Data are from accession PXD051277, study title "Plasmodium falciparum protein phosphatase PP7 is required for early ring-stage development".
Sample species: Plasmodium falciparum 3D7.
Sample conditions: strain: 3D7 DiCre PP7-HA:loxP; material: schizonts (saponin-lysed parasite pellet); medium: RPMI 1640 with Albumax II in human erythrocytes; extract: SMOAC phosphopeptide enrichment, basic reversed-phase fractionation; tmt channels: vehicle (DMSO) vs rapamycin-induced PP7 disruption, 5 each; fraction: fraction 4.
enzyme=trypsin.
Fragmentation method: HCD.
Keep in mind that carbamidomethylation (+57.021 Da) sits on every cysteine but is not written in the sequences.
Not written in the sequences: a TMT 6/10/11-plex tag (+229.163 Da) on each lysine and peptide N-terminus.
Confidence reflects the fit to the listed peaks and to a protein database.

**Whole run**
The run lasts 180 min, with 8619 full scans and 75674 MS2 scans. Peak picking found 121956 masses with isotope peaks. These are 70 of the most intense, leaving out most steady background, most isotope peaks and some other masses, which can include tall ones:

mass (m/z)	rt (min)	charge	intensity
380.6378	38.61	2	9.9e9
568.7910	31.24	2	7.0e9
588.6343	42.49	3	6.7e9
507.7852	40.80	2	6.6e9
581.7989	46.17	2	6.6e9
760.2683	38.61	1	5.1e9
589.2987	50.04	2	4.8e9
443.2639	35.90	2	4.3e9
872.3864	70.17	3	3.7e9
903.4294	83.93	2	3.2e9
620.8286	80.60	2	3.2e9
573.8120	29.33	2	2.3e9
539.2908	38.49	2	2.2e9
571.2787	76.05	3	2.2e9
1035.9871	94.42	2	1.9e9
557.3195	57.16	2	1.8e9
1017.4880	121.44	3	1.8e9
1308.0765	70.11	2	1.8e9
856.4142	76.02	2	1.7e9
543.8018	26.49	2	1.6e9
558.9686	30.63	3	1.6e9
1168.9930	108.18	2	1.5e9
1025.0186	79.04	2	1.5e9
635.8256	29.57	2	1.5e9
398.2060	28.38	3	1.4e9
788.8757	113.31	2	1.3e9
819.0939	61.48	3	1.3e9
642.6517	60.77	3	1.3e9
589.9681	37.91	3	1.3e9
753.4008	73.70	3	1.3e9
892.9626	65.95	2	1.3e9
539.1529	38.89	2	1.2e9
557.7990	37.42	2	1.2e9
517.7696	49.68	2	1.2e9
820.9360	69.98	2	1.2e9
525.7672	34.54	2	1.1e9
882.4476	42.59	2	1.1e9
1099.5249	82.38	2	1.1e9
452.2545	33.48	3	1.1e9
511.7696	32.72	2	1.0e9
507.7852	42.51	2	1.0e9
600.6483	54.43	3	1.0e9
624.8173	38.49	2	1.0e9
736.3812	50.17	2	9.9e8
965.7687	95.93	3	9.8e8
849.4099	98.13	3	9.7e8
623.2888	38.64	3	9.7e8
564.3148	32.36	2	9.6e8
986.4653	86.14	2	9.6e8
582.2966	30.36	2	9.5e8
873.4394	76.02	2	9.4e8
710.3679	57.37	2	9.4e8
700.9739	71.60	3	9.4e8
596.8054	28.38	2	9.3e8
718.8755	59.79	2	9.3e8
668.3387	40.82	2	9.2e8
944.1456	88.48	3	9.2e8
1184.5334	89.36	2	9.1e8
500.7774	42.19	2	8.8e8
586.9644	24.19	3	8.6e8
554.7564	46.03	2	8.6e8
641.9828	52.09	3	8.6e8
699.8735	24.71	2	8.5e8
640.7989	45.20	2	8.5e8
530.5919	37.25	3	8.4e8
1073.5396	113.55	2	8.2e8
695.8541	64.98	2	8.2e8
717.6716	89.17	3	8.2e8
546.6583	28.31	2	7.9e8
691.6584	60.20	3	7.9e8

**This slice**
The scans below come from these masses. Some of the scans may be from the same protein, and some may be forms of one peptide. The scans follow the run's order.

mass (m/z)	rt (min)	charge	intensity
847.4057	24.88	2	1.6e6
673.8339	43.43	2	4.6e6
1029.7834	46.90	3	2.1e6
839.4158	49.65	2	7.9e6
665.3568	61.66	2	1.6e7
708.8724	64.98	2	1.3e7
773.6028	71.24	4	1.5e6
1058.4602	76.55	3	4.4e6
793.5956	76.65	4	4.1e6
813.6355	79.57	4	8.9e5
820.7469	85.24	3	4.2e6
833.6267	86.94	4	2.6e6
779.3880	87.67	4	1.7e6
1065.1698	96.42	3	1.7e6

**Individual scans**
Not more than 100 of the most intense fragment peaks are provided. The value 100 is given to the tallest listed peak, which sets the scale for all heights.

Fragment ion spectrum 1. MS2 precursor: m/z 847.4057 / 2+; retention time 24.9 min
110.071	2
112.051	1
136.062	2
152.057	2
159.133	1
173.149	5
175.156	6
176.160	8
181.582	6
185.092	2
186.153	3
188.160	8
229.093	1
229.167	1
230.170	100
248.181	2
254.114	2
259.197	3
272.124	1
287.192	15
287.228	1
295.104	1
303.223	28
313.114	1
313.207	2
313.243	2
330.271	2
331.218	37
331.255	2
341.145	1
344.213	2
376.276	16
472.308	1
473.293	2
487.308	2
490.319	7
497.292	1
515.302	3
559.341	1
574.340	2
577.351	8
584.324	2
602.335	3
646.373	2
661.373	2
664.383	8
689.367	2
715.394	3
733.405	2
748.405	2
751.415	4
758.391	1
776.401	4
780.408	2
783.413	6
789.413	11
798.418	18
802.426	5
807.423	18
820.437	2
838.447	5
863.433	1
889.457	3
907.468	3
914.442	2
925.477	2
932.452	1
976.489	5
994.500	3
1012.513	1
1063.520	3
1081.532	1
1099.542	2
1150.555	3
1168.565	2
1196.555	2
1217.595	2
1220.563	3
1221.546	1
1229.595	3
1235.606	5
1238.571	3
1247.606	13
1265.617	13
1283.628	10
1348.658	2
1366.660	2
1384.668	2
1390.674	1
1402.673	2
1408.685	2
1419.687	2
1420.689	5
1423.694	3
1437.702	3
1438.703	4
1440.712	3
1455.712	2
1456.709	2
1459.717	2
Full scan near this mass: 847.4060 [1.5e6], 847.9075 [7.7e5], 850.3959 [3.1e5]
First choice: TPSSSSSS(ph)SSNK (0.35); TPSSSS(ph)SSSSNK (0.30); TPSSSSS(ph)SSSNK (0.15); TPSSS(ph)SSSSSNK (0.10)
Same sequence; the site is what is uncertain.
Fragment assignments, taking the likeliest candidate:
376.276  y1
490.319  y2
577.351  y3
664.383  y4
331.218  b1
515.302  b3
602.335  b4
689.367  b5
776.401  b6
863.433  b7
472.308  y2-H2O
473.293  y2-NH3
559.341  y3-H2O
646.373  y4-H2O
733.405  y5-H3PO4
820.437  y6-H3PO4
907.468  y7-H3PO4
994.500  y8-H3PO4
1081.532  y9-H3PO4
1168.565  y10-H3PO4
1265.617  y11-H3PO4
497.292  b3-H2O
584.324  b4-H2O
758.391  b6-H2O
932.452  b8-H3PO4
1220.563  b11-H3PO4
303.223  a1
487.308  a3
574.340  a4
661.373  a5
748.405  a6
798.418  precursor-H3PO4++
254.114  int. PSS-H2O
272.124  int. PSS
230.170  cleaved tag

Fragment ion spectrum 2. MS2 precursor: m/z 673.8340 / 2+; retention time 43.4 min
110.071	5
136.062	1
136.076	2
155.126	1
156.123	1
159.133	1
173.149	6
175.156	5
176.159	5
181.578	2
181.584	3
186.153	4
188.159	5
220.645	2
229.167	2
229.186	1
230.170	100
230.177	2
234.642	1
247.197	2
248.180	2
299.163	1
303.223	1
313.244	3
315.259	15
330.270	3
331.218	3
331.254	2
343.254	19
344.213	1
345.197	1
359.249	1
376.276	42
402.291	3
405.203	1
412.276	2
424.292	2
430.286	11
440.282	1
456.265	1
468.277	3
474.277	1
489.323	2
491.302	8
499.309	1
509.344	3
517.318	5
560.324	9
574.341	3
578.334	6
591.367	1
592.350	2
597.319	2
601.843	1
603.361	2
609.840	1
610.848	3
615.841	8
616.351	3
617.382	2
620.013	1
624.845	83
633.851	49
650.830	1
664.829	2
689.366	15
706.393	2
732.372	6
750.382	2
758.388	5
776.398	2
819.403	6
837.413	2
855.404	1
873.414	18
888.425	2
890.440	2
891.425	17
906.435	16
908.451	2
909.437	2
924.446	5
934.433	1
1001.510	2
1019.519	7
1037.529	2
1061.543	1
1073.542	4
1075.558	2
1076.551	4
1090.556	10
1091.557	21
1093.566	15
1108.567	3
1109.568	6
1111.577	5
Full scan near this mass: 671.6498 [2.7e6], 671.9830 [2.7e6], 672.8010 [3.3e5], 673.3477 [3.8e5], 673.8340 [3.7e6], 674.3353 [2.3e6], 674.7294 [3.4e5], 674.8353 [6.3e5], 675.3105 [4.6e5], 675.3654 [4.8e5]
First choice: LSSGDS(ph)DK (0.99)
Fragment assignments:
376.276  y1
491.302  y2
343.254  b1
430.286  b2
517.318  b3
574.341  b4
689.366  b5
359.249  y1-NH3
474.277  y2-NH3
560.324  y3-H3PO4
732.372  y5-H3PO4
819.403  y6-H3PO4
906.435  y7-H3PO4
412.276  b2-H2O
499.309  b3-H2O
758.388  b6-H3PO4
873.414  b7-H3PO4
315.259  a1
402.291  a2
489.323  a3
624.845  precursor-H3PO4++
664.829  precursor-H2O++
230.170  cleaved tag

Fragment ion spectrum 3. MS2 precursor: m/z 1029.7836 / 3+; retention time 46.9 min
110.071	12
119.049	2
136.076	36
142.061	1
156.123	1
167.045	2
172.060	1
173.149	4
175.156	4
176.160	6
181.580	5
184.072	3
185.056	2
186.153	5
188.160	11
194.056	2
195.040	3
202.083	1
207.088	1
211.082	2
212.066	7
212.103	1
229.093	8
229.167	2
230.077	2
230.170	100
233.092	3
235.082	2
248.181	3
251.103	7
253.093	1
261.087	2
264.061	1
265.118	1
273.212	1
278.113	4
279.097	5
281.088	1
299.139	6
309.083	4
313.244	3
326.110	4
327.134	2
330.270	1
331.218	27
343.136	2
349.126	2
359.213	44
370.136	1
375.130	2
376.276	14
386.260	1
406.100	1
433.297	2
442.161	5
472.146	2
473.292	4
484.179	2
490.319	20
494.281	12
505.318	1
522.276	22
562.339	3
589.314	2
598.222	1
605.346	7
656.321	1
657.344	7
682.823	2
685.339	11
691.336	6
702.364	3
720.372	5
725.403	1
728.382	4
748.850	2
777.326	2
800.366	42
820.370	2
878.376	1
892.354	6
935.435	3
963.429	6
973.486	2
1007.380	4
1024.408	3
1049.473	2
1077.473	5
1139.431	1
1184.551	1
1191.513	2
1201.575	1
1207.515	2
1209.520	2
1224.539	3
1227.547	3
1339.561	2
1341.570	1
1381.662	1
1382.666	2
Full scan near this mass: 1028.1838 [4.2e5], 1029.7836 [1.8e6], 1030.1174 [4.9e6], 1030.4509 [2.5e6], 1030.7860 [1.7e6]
First choice: EYYDYNNNNGDDYNNNRDDNK (0.99)
Fragment assignments:
376.276  y1
490.319  y2
605.346  y3
720.372  y4
1381.662  y9
691.336  y9++
748.850  y10++
359.213  b1
522.276  b2
685.339  b3
800.366  b4
963.429  b5
1077.473  b6
1191.513  b7
473.292  y2-NH3
702.364  y4-H2O
973.486  y6-NH3
1201.575  y8-NH3
682.823  y9-NH3++
331.218  a1
494.281  a2
657.344  a3
935.435  a5
1049.473  a6
202.083  int. DN-CO
229.093  int. NN
230.077  int. DN
251.103  int. YD-CO
278.113  int. YN
279.097  int. YD
299.139  int. YY-CO
327.134  int. YY
343.136  int. NNN
442.161  int. YYD
136.076  imm(Y)
230.170  cleaved tag
1382.666  y9 isotope

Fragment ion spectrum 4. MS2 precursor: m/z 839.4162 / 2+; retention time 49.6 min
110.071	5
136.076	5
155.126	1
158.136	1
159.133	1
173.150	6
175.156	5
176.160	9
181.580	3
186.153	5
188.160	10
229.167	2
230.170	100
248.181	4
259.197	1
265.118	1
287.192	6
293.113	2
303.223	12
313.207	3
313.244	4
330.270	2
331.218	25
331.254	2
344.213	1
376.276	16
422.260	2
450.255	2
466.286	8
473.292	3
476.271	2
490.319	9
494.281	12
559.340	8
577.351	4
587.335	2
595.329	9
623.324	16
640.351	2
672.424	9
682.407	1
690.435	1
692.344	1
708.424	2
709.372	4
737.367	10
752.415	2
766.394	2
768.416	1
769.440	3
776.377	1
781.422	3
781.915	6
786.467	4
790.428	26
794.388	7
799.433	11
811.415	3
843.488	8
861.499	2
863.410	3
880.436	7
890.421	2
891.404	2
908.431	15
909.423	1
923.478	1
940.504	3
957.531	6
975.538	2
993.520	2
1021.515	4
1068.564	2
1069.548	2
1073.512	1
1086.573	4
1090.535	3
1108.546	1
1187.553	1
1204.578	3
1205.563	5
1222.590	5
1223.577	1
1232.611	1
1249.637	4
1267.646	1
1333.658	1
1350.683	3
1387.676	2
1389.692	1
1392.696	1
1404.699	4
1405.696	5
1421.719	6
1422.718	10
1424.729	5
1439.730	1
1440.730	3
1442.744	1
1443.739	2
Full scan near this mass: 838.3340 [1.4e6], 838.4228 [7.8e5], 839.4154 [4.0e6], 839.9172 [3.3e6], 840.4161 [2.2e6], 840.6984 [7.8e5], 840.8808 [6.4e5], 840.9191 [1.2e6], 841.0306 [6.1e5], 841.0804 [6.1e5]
First choice: TYENGNLS(ph)NK (0.99)
Fragment assignments:
376.276  y1
490.319  y2
331.218  b1
494.281  b2
623.324  b3
737.367  b4
794.388  b5
908.431  b6
1021.515  b7
473.292  y2-NH3
559.340  y3-H3PO4
672.424  y4-H3PO4
786.467  y5-H3PO4
843.488  y6-H3PO4
957.531  y7-H3PO4
1086.573  y8-H3PO4
1249.637  y9-H3PO4
476.271  b2-H2O
776.377  b5-H2O
890.421  b6-H2O
891.404  b6-NH3
1090.535  b8-H3PO4
1204.578  b9-H3PO4
303.223  a1
466.286  a2
595.329  a3
709.372  a4
766.394  a5
880.436  a6
993.520  a7
790.428  precursor-H3PO4++
265.118  int. YE-CO
293.113  int. YE
136.076  imm(Y)
230.170  cleaved tag

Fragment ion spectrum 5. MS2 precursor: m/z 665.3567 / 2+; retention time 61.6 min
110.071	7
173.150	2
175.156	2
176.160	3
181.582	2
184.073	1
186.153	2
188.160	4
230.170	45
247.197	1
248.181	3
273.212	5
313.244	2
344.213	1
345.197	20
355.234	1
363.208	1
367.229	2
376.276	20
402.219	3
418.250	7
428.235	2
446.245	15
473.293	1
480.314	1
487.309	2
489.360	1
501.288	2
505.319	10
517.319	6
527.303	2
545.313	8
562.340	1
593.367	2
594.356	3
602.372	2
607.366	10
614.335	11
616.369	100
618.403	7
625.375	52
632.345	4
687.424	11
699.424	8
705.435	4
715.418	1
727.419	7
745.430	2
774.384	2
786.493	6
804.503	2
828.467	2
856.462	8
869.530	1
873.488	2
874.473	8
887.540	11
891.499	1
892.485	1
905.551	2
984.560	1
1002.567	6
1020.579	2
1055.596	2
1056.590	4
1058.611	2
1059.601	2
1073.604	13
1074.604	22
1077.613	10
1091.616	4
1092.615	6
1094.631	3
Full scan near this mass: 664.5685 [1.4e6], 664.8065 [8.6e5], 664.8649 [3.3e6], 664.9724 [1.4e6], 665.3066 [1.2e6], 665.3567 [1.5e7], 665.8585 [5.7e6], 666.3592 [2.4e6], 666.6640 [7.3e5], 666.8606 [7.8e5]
First choice: DTVS(ph)IEK (0.99)
Fragment assignments:
376.276  y1
505.319  y2
618.403  y3
345.197  b1
446.245  b2
545.313  b3
487.309  y2-H2O
687.424  y4-H3PO4
344.213  y4-H3PO4++
786.493  y5-H3PO4
887.540  y6-H3PO4
428.235  b2-H2O
527.303  b3-H2O
614.335  b4-H3PO4
727.419  b5-H3PO4
856.462  b6-H3PO4
418.250  a2
517.319  a3
616.369  precursor-H3PO4++
230.170  cleaved tag

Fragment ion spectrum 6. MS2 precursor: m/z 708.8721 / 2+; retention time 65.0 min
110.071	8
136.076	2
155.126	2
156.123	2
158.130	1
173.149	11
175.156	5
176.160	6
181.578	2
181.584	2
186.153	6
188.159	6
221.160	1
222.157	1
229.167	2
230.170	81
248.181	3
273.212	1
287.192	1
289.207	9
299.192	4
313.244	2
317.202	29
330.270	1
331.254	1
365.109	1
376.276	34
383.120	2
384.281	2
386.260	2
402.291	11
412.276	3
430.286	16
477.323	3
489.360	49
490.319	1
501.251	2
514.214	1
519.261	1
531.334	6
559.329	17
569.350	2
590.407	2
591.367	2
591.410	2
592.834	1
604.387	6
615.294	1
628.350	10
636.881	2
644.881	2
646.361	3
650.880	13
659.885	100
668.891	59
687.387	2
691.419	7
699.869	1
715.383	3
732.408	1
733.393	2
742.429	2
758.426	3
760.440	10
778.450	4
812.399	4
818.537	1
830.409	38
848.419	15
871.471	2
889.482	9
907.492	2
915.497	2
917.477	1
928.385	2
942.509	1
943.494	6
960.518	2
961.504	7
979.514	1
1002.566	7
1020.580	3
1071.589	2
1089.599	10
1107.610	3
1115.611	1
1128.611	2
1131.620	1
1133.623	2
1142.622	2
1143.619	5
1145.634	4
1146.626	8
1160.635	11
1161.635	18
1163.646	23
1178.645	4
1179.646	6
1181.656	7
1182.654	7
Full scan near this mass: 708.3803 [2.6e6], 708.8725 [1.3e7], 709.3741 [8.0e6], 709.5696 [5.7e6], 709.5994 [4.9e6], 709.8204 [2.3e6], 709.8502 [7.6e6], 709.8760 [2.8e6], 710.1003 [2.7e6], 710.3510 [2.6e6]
First choice: SLES(ph)SDIK (0.75); SLESS(ph)DIK (0.25)
Same sequence; the site is what is uncertain.
Fragment assignments, taking the likeliest candidate:
376.276  y1
489.360  y2
604.387  y3
691.419  y4
317.202  b1
430.286  b2
559.329  b3
928.385  b6
760.440  y5-H3PO4
889.482  y6-H3PO4
1002.566  y7-H3PO4
412.276  b2-H2O
628.350  b4-H3PO4
715.383  b5-H3PO4
830.409  b6-H3PO4
943.494  b7-H3PO4
289.207  a1
402.291  a2
531.334  a3
659.885  precursor-H3PO4++
699.869  precursor-H2O++
230.170  cleaved tag

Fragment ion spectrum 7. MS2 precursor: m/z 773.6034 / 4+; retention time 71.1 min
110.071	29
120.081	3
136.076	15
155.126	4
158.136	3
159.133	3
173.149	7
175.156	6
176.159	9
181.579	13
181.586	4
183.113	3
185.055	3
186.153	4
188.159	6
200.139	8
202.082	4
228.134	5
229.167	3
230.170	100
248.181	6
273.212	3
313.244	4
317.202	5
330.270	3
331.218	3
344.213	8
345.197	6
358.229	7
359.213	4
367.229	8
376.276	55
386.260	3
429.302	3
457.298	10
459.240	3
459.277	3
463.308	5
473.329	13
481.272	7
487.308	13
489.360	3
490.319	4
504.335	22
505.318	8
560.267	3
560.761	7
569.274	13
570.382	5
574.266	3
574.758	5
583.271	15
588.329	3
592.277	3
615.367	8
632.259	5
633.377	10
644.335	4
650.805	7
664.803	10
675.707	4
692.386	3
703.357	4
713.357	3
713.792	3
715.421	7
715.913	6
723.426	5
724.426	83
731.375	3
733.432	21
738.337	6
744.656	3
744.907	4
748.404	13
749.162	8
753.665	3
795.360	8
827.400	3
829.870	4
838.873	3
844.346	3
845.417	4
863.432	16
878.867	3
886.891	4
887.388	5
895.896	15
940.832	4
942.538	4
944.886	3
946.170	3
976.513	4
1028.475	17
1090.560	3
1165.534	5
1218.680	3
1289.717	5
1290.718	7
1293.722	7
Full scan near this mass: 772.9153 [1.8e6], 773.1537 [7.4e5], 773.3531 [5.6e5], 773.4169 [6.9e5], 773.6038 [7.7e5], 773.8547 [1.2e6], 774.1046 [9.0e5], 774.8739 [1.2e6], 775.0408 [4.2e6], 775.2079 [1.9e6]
First choice: HNYSNS(ph)NHYFNSNINLDDEQK (0.70); HNYS(ph)NSNHYFNSNINLDDEQK (0.25)
Same sequence; the site is what is uncertain.
Fragment assignments, taking the likeliest candidate:
376.276  y1
504.335  y2
633.377  y3
748.404  y4
863.432  y5
976.513  y6
1090.560  y7
367.229  b1
481.272  b2
644.335  b3
731.375  b4
845.417  b5
632.259  b8++
713.792  b9++
844.346  b11++
944.886  b13++
487.308  y2-NH3
615.367  y3-H2O
713.357  b4-H2O
827.400  b5-H2O
1028.475  b7-H3PO4
1165.534  b8-H3PO4
583.271  b8-H3PO4++
664.803  b9-H3PO4++
738.337  b10-H3PO4++
795.360  b11-H3PO4++
838.873  b12-H3PO4++
895.896  b13-H3PO4++
110.071  imm(H)
120.081  imm(F)
136.076  imm(Y)
230.170  cleaved tag

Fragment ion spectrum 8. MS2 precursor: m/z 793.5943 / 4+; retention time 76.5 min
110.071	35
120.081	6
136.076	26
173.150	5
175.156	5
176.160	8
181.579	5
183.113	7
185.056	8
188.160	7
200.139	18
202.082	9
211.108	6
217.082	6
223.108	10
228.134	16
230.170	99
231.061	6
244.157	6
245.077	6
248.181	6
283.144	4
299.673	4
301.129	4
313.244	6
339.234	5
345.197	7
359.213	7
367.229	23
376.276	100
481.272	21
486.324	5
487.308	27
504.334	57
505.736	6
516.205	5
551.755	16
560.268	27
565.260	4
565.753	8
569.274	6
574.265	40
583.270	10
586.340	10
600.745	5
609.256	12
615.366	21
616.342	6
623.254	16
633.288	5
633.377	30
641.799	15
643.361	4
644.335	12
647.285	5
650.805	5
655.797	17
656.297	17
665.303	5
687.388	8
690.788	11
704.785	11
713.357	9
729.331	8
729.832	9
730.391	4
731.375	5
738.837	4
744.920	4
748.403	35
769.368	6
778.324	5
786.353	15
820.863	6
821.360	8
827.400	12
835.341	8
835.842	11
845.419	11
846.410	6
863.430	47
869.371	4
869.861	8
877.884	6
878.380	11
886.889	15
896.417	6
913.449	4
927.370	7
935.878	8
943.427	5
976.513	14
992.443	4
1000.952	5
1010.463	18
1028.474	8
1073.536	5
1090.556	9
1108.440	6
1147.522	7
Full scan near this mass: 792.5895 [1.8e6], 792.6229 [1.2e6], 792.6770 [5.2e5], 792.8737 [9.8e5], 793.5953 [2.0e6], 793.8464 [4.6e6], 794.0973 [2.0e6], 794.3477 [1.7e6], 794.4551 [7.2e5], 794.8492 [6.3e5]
First choice: HNYS(ph)NS(ph)NHYFNSNINLDDEQK (0.40); HNYSNS(ph)NHY(ph)FNSNINLDDEQK (0.35); HNYS(ph)NSNHY(ph)FNSNINLDDEQK (0.20)
Same sequence; the site is what is uncertain.
Fragment assignments, taking the likeliest candidate:
376.276  y1
504.334  y2
633.377  y3
748.403  y4
863.430  y5
976.513  y6
1090.556  y7
367.229  b1
481.272  b2
644.335  b3
486.324  y2-H2O
487.308  y2-NH3
244.157  y2-NH3++
615.366  y3-H2O
730.391  y4-H2O
731.375  y4-NH3
845.419  y5-H2O
846.410  y5-NH3
1073.536  y7-NH3
713.357  b4-H3PO4
827.400  b5-H3PO4
1108.440  b7-H3PO4
623.254  b8-H3PO4++
704.785  b9-H3PO4++
778.324  b10-H3PO4++
835.341  b11-H3PO4++
935.878  b13-H3PO4++
339.234  a1
616.342  a3
200.139  int. NI-CO
202.082  int. NS
217.082  int. DE-CO
228.134  int. NI
231.061  int. DD
245.077  int. DE
301.129  int. HY
110.071  imm(H)
120.081  imm(F)
136.076  imm(Y)
230.170  cleaved tag
835.842  b11-H3PO4++ isotope

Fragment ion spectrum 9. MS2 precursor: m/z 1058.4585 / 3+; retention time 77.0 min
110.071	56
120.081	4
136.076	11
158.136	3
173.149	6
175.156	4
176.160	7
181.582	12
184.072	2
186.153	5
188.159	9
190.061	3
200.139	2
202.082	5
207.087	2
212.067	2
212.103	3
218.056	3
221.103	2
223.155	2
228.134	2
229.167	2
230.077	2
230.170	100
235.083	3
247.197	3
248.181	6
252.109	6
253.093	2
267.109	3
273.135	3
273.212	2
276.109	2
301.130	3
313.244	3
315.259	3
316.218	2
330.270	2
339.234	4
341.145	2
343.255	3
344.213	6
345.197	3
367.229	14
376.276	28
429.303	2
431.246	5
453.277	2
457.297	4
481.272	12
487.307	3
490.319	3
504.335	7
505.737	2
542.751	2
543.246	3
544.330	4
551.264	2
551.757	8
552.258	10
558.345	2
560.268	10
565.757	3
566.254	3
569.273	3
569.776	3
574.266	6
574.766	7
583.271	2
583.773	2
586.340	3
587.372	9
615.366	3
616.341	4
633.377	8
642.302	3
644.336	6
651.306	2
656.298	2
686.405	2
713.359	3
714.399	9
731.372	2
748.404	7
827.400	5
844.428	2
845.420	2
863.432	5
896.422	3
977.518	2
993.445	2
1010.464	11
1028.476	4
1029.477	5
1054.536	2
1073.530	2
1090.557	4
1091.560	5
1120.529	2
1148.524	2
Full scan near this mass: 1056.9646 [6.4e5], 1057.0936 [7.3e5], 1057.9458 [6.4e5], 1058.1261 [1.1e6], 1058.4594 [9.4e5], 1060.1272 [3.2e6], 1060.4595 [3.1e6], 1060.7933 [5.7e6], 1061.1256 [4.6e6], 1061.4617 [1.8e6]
First choice: HNYSNS(ph)NHY(ph)FNSNINLDDEQK isolated at M+2 (0.40); HNYSNS(ph)NHYFNS(ph)NINLDDEQK isolated at M+2 (0.25); HNYS(ph)NSNHY(ph)FNSNINLDDEQK isolated at M+2 (0.15); HNYS(ph)NSNHYFNS(ph)NINLDDEQK isolated at M+2 (0.10)
Same sequence; the site is what is uncertain.
Fragment assignments, taking the likeliest candidate:
376.276  y1
504.335  y2
633.377  y3
748.404  y4
863.432  y5
1090.557  y7
367.229  b1
481.272  b2
644.336  b3
731.372  b4
487.307  y2-NH3
615.366  y3-H2O
1073.530  y7-NH3
713.359  b4-H2O
827.400  b5-H2O
1028.476  b7-H3PO4
583.271  b8-H3PO4++
339.234  a1
453.277  a2
616.341  a3
110.071  imm(H)
120.081  imm(F)
136.076  imm(Y)
230.170  cleaved tag
583.773  b8-H3PO4++ isotope
1029.477  b7-H3PO4 isotope
1091.560  y7 isotope

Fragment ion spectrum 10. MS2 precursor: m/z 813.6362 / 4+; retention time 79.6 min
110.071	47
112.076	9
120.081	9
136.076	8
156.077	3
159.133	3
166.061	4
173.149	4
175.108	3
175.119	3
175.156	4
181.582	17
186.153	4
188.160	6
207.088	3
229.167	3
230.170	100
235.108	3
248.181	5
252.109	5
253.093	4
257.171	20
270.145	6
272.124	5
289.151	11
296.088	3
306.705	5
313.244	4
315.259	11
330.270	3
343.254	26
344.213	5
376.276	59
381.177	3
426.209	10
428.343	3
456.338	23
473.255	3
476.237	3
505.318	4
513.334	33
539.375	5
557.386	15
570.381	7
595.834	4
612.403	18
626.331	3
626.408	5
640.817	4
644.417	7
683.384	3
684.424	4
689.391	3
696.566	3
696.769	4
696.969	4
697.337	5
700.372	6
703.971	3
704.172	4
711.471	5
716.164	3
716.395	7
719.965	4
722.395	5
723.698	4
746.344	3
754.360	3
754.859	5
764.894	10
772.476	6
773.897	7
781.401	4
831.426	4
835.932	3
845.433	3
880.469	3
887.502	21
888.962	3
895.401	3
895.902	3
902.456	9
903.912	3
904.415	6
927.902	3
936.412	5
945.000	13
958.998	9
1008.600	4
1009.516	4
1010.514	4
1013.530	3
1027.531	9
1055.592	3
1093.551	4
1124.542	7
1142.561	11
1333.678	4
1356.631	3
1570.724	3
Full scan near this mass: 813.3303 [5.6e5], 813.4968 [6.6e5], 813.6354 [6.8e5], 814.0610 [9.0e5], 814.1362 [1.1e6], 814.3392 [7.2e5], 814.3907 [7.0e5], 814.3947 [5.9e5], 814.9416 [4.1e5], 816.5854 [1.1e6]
First choice: IINNNNDDHNNTM(ox)DFQDS(ph)LVVHK (0.80); IINNNNDDHNNT(ph)M(ox)DFQDSLVVHK (0.15)
Same sequence; the site is what is uncertain.
Fragment assignments, taking the likeliest candidate:
376.276  y1
513.334  y2
257.171  y2++
612.403  y3
306.705  y3++
711.471  y4
343.254  b1
456.338  b2
570.381  b3
684.424  b4
1027.531  b7
1142.561  b8
697.337  b10++
754.360  b11++
1008.600  y7-H3PO4
1010.514  b7-NH3
315.259  a1
428.343  a2
110.071  imm(H)
120.081  imm(F)
230.170  cleaved tag
754.859  b11++ isotope

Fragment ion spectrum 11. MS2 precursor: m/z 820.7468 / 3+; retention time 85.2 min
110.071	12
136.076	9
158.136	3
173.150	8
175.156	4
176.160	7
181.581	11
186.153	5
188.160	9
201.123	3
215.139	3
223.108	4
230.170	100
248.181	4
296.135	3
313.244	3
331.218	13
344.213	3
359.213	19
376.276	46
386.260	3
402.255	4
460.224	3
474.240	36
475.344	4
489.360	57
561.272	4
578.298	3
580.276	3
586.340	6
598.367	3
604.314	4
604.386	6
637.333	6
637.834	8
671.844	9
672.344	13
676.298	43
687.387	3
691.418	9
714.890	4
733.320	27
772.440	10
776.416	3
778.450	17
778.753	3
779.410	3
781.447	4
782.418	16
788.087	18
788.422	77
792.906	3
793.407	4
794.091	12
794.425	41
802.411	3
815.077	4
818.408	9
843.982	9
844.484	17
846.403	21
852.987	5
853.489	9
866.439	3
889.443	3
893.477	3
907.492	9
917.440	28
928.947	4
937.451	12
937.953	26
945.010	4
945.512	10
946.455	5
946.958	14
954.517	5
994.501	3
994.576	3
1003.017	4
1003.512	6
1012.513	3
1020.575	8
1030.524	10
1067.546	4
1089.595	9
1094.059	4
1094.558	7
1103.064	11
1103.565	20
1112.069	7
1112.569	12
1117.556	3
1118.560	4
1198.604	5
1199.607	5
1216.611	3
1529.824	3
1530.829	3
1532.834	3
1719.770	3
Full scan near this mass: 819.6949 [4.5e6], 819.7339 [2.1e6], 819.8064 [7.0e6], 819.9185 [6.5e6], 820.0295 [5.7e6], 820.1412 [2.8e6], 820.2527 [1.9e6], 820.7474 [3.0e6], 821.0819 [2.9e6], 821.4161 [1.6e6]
First choice: EDSDGLALSRS(ph)LESSDIK (0.99)
Fragment assignments:
376.276  y1
489.360  y2
604.386  y3
691.418  y4
778.450  y5
907.492  y6
1020.575  y7
672.344  y9++
359.213  b1
474.240  b2
561.272  b3
676.298  b4
733.320  b5
846.403  b6
917.440  b7
1030.524  b8
1117.556  b9
637.333  b10++
1089.595  y8-H3PO4
843.982  y14-H3PO4++
945.010  y16-H3PO4++
1012.513  b8-H2O
671.844  b11-H3PO4++
792.906  b13-H3PO4++
937.451  b16-H3PO4++
331.218  a1
818.408  a6
889.443  a7
788.087  precursor-H3PO4+++
815.077  precursor-NH3+++
201.123  int. LS
230.170  cleaved tag
637.834  b10++ isotope
793.407  b13-H3PO4++ isotope
844.484  y14-H3PO4++ isotope
937.953  b16-H3PO4++ isotope
1118.560  b9 isotope

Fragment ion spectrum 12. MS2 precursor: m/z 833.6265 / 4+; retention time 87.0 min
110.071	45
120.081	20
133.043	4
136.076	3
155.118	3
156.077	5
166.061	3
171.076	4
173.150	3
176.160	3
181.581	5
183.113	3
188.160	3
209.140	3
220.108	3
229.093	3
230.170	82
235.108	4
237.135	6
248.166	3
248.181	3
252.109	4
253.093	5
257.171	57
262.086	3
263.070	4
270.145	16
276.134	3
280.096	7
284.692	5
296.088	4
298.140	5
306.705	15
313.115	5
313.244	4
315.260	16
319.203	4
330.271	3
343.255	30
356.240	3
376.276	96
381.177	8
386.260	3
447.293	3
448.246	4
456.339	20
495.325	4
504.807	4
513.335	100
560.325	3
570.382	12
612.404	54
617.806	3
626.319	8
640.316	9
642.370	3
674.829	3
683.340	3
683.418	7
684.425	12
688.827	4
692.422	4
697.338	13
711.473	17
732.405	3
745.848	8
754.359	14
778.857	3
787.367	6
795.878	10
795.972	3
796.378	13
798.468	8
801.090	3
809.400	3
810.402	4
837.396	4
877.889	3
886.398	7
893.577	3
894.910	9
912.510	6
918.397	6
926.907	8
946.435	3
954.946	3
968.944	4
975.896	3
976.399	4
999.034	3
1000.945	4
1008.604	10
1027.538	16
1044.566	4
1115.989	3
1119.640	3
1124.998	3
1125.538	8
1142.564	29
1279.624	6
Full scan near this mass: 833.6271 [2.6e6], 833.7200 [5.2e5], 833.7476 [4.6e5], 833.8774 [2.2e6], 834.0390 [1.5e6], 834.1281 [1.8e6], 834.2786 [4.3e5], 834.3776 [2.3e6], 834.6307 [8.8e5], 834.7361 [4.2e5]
First choice: IINNNNDDHNNT(ph)M(ox)DFQDS(ph)LVVHK (0.99)
Fragment assignments:
376.276  y1
513.335  y2
257.171  y2++
612.404  y3
306.705  y3++
711.473  y4
356.240  y4++
343.255  b1
456.339  b2
570.382  b3
684.425  b4
798.468  b5
912.510  b6
1027.538  b7
1142.564  b8
1279.624  b9
640.316  b9++
697.338  b10++
754.359  b11++
975.896  b14++
495.325  y2-H2O
893.577  y6-H3PO4
447.293  y6-H3PO4++
1008.604  y7-H3PO4
504.807  y7-H3PO4++
642.370  y9-H3PO4++
1125.538  b8-NH3
688.827  b10-NH3++
745.848  b11-NH3++
795.878  b12-H3PO4++
926.907  b14-H3PO4++
315.260  a1
209.140  int. VH-CO
229.093  int. NN
237.135  int. VH
252.109  int. HN
253.093  int. DH
263.070  int. M(ox)D
276.134  int. FQ
110.071  imm(H)
120.081  imm(F)
230.170  cleaved tag
796.378  b12-H3PO4++ isotope
976.399  b14++ isotope

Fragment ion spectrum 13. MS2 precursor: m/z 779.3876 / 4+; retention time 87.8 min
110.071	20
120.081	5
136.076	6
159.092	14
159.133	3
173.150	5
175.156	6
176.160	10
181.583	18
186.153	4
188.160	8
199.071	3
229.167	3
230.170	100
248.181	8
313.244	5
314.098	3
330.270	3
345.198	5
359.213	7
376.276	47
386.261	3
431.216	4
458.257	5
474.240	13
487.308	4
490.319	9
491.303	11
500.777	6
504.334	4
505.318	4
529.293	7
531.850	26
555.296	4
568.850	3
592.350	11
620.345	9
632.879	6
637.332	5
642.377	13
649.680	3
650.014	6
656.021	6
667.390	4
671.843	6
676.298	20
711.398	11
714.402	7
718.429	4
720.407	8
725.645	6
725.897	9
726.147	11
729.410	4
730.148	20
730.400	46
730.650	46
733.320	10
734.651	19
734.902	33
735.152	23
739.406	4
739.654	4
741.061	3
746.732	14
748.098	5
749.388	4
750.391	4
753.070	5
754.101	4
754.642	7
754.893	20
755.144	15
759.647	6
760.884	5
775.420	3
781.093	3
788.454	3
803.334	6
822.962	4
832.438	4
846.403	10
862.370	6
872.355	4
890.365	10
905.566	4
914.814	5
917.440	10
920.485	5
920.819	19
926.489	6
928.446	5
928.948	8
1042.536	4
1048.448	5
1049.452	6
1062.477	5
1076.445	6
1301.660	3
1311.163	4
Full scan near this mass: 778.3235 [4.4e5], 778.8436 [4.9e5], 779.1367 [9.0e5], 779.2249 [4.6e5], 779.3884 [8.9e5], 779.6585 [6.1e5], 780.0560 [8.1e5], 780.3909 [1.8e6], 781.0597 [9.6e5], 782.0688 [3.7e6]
First choice: EDSDGLALSRS(ph)LES(ph)SDIKSEK isolated at M+1 (0.80); EDSDGLALS(ph)RSLES(ph)SDIKSEK isolated at M+1 (0.10); EDSDGLALSRS(ph)LESS(ph)DIKSEK isolated at M+1 (0.10)
Same sequence; the site is what is uncertain.
Fragment assignments, taking the likeliest candidate:
376.276  y1
505.318  y2
592.350  y3
531.850  y5++
632.879  y7++
359.213  b1
474.240  b2
676.298  b4
733.320  b5
846.403  b6
917.440  b7
637.332  b10++
487.308  y2-H2O
667.390  y8-H3PO4++
788.454  y10-H3PO4++
671.843  b11-H3PO4++
754.642  precursor-H3PO4++++
230.170  cleaved tag
754.893  precursor-H3PO4++++ isotope
755.144  precursor-H3PO4++++ 2nd isotope

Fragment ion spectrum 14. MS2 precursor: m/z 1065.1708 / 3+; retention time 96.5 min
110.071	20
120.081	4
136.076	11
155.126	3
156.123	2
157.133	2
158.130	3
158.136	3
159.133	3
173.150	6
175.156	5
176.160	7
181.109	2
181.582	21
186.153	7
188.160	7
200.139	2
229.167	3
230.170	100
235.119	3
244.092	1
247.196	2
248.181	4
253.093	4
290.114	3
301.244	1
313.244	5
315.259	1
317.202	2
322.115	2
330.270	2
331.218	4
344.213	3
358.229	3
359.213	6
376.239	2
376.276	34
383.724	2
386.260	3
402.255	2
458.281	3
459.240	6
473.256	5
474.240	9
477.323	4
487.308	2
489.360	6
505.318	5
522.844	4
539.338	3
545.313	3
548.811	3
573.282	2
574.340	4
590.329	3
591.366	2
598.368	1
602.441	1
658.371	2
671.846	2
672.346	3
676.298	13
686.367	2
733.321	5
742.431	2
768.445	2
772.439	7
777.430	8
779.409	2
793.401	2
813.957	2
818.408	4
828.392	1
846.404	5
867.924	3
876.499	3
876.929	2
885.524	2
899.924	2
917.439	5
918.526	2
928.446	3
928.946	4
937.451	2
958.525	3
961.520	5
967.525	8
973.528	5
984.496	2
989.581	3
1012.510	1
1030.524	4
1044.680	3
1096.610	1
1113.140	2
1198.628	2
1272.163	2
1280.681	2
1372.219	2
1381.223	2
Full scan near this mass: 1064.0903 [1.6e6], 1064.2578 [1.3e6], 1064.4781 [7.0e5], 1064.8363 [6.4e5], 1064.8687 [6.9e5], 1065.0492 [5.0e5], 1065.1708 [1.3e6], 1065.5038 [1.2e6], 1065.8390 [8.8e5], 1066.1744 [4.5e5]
First choice: EDSDGLALSRS(ph)LES(ph)SDIKS(ph)EK (0.25); EDSDGLALS(ph)RSLES(ph)SDIKS(ph)EK (0.20); EDSDGLALSRS(ph)LESS(ph)DIKS(ph)EK (0.20); EDSDGLALS(ph)RSLESS(ph)DIKS(ph)EK (0.20)
Same sequence; the site is what is uncertain.
Fragment assignments, taking the likeliest candidate:
376.276  y1
505.318  y2
359.213  b1
474.240  b2
676.298  b4
733.321  b5
846.404  b6
917.439  b7
1030.524  b8
487.308  y2-H2O
574.340  y3-H3PO4
1044.680  y5-H3PO4
522.844  y5-H3PO4++
828.392  b6-H2O
1012.510  b8-H2O
671.846  b11-H3PO4++
331.218  a1
818.408  a6
230.170  cleaved tag

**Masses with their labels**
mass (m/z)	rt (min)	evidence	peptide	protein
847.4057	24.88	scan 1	TPSSSSSS(ph)SSNK (site uncertain)	Patatin-like phospholipase, putative (Q8I2R7)
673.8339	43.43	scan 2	LSSGDS(ph)DK	Patatin-like phospholipase, putative (Q8I2R7)
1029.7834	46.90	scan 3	EYYDYNNNNGDDYNNNRDDNK	Patatin-like phospholipase, putative (Q8I2R7)
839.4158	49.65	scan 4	TYENGNLS(ph)NK	Patatin-like phospholipase, putative (Q8I2R7)
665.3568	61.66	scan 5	DTVS(ph)IEK	Patatin-like phospholipase, putative (Q8I2R7)
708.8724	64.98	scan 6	SLES(ph)SDIK (site uncertain)	Patatin-like phospholipase, putative (Q8I2R7)
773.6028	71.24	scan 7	HNYSNS(ph)NHYFNSNINLDDEQK (site uncertain)	Patatin-like phospholipase, putative (Q8I2R7)
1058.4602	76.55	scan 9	HNYSNS(ph)NHY(ph)FNSNINLDDEQK isolated at M+2 (site uncertain)	Patatin-like phospholipase, putative (Q8I2R7)
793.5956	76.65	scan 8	HNYS(ph)NS(ph)NHYFNSNINLDDEQK (site uncertain)	Patatin-like phospholipase, putative (Q8I2R7)
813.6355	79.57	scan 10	IINNNNDDHNNTM(ox)DFQDS(ph)LVVHK (site uncertain)	Patatin-like phospholipase, putative (Q8I2R7)
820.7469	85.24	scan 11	EDSDGLALSRS(ph)LESSDIK	Patatin-like phospholipase, putative (Q8I2R7)
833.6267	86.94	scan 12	IINNNNDDHNNT(ph)M(ox)DFQDS(ph)LVVHK	Patatin-like phospholipase, putative (Q8I2R7)
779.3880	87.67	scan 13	EDSDGLALSRS(ph)LES(ph)SDIKSEK isolated at M+1 (site uncertain)	Patatin-like phospholipase, putative (Q8I2R7)
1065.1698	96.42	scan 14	EDSDGLALSRS(ph)LES(ph)SDIKS(ph)EK (site uncertain)	Patatin-like phospholipase, putative (Q8I2R7)

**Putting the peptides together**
- Scans 1, 2, 3, 4, 5, 6, 7, 8, 9, 10, 11, 12, 13 and 14: 10 peptides of Patatin-like phospholipase, putative (PF3D7_0924000, Q8I2R7). These scans cover residues 88-99, 364-371, 397-417, 789-809, 819-839, 951-973, 1062-1068 and 1087-1096 of its 1292 residues.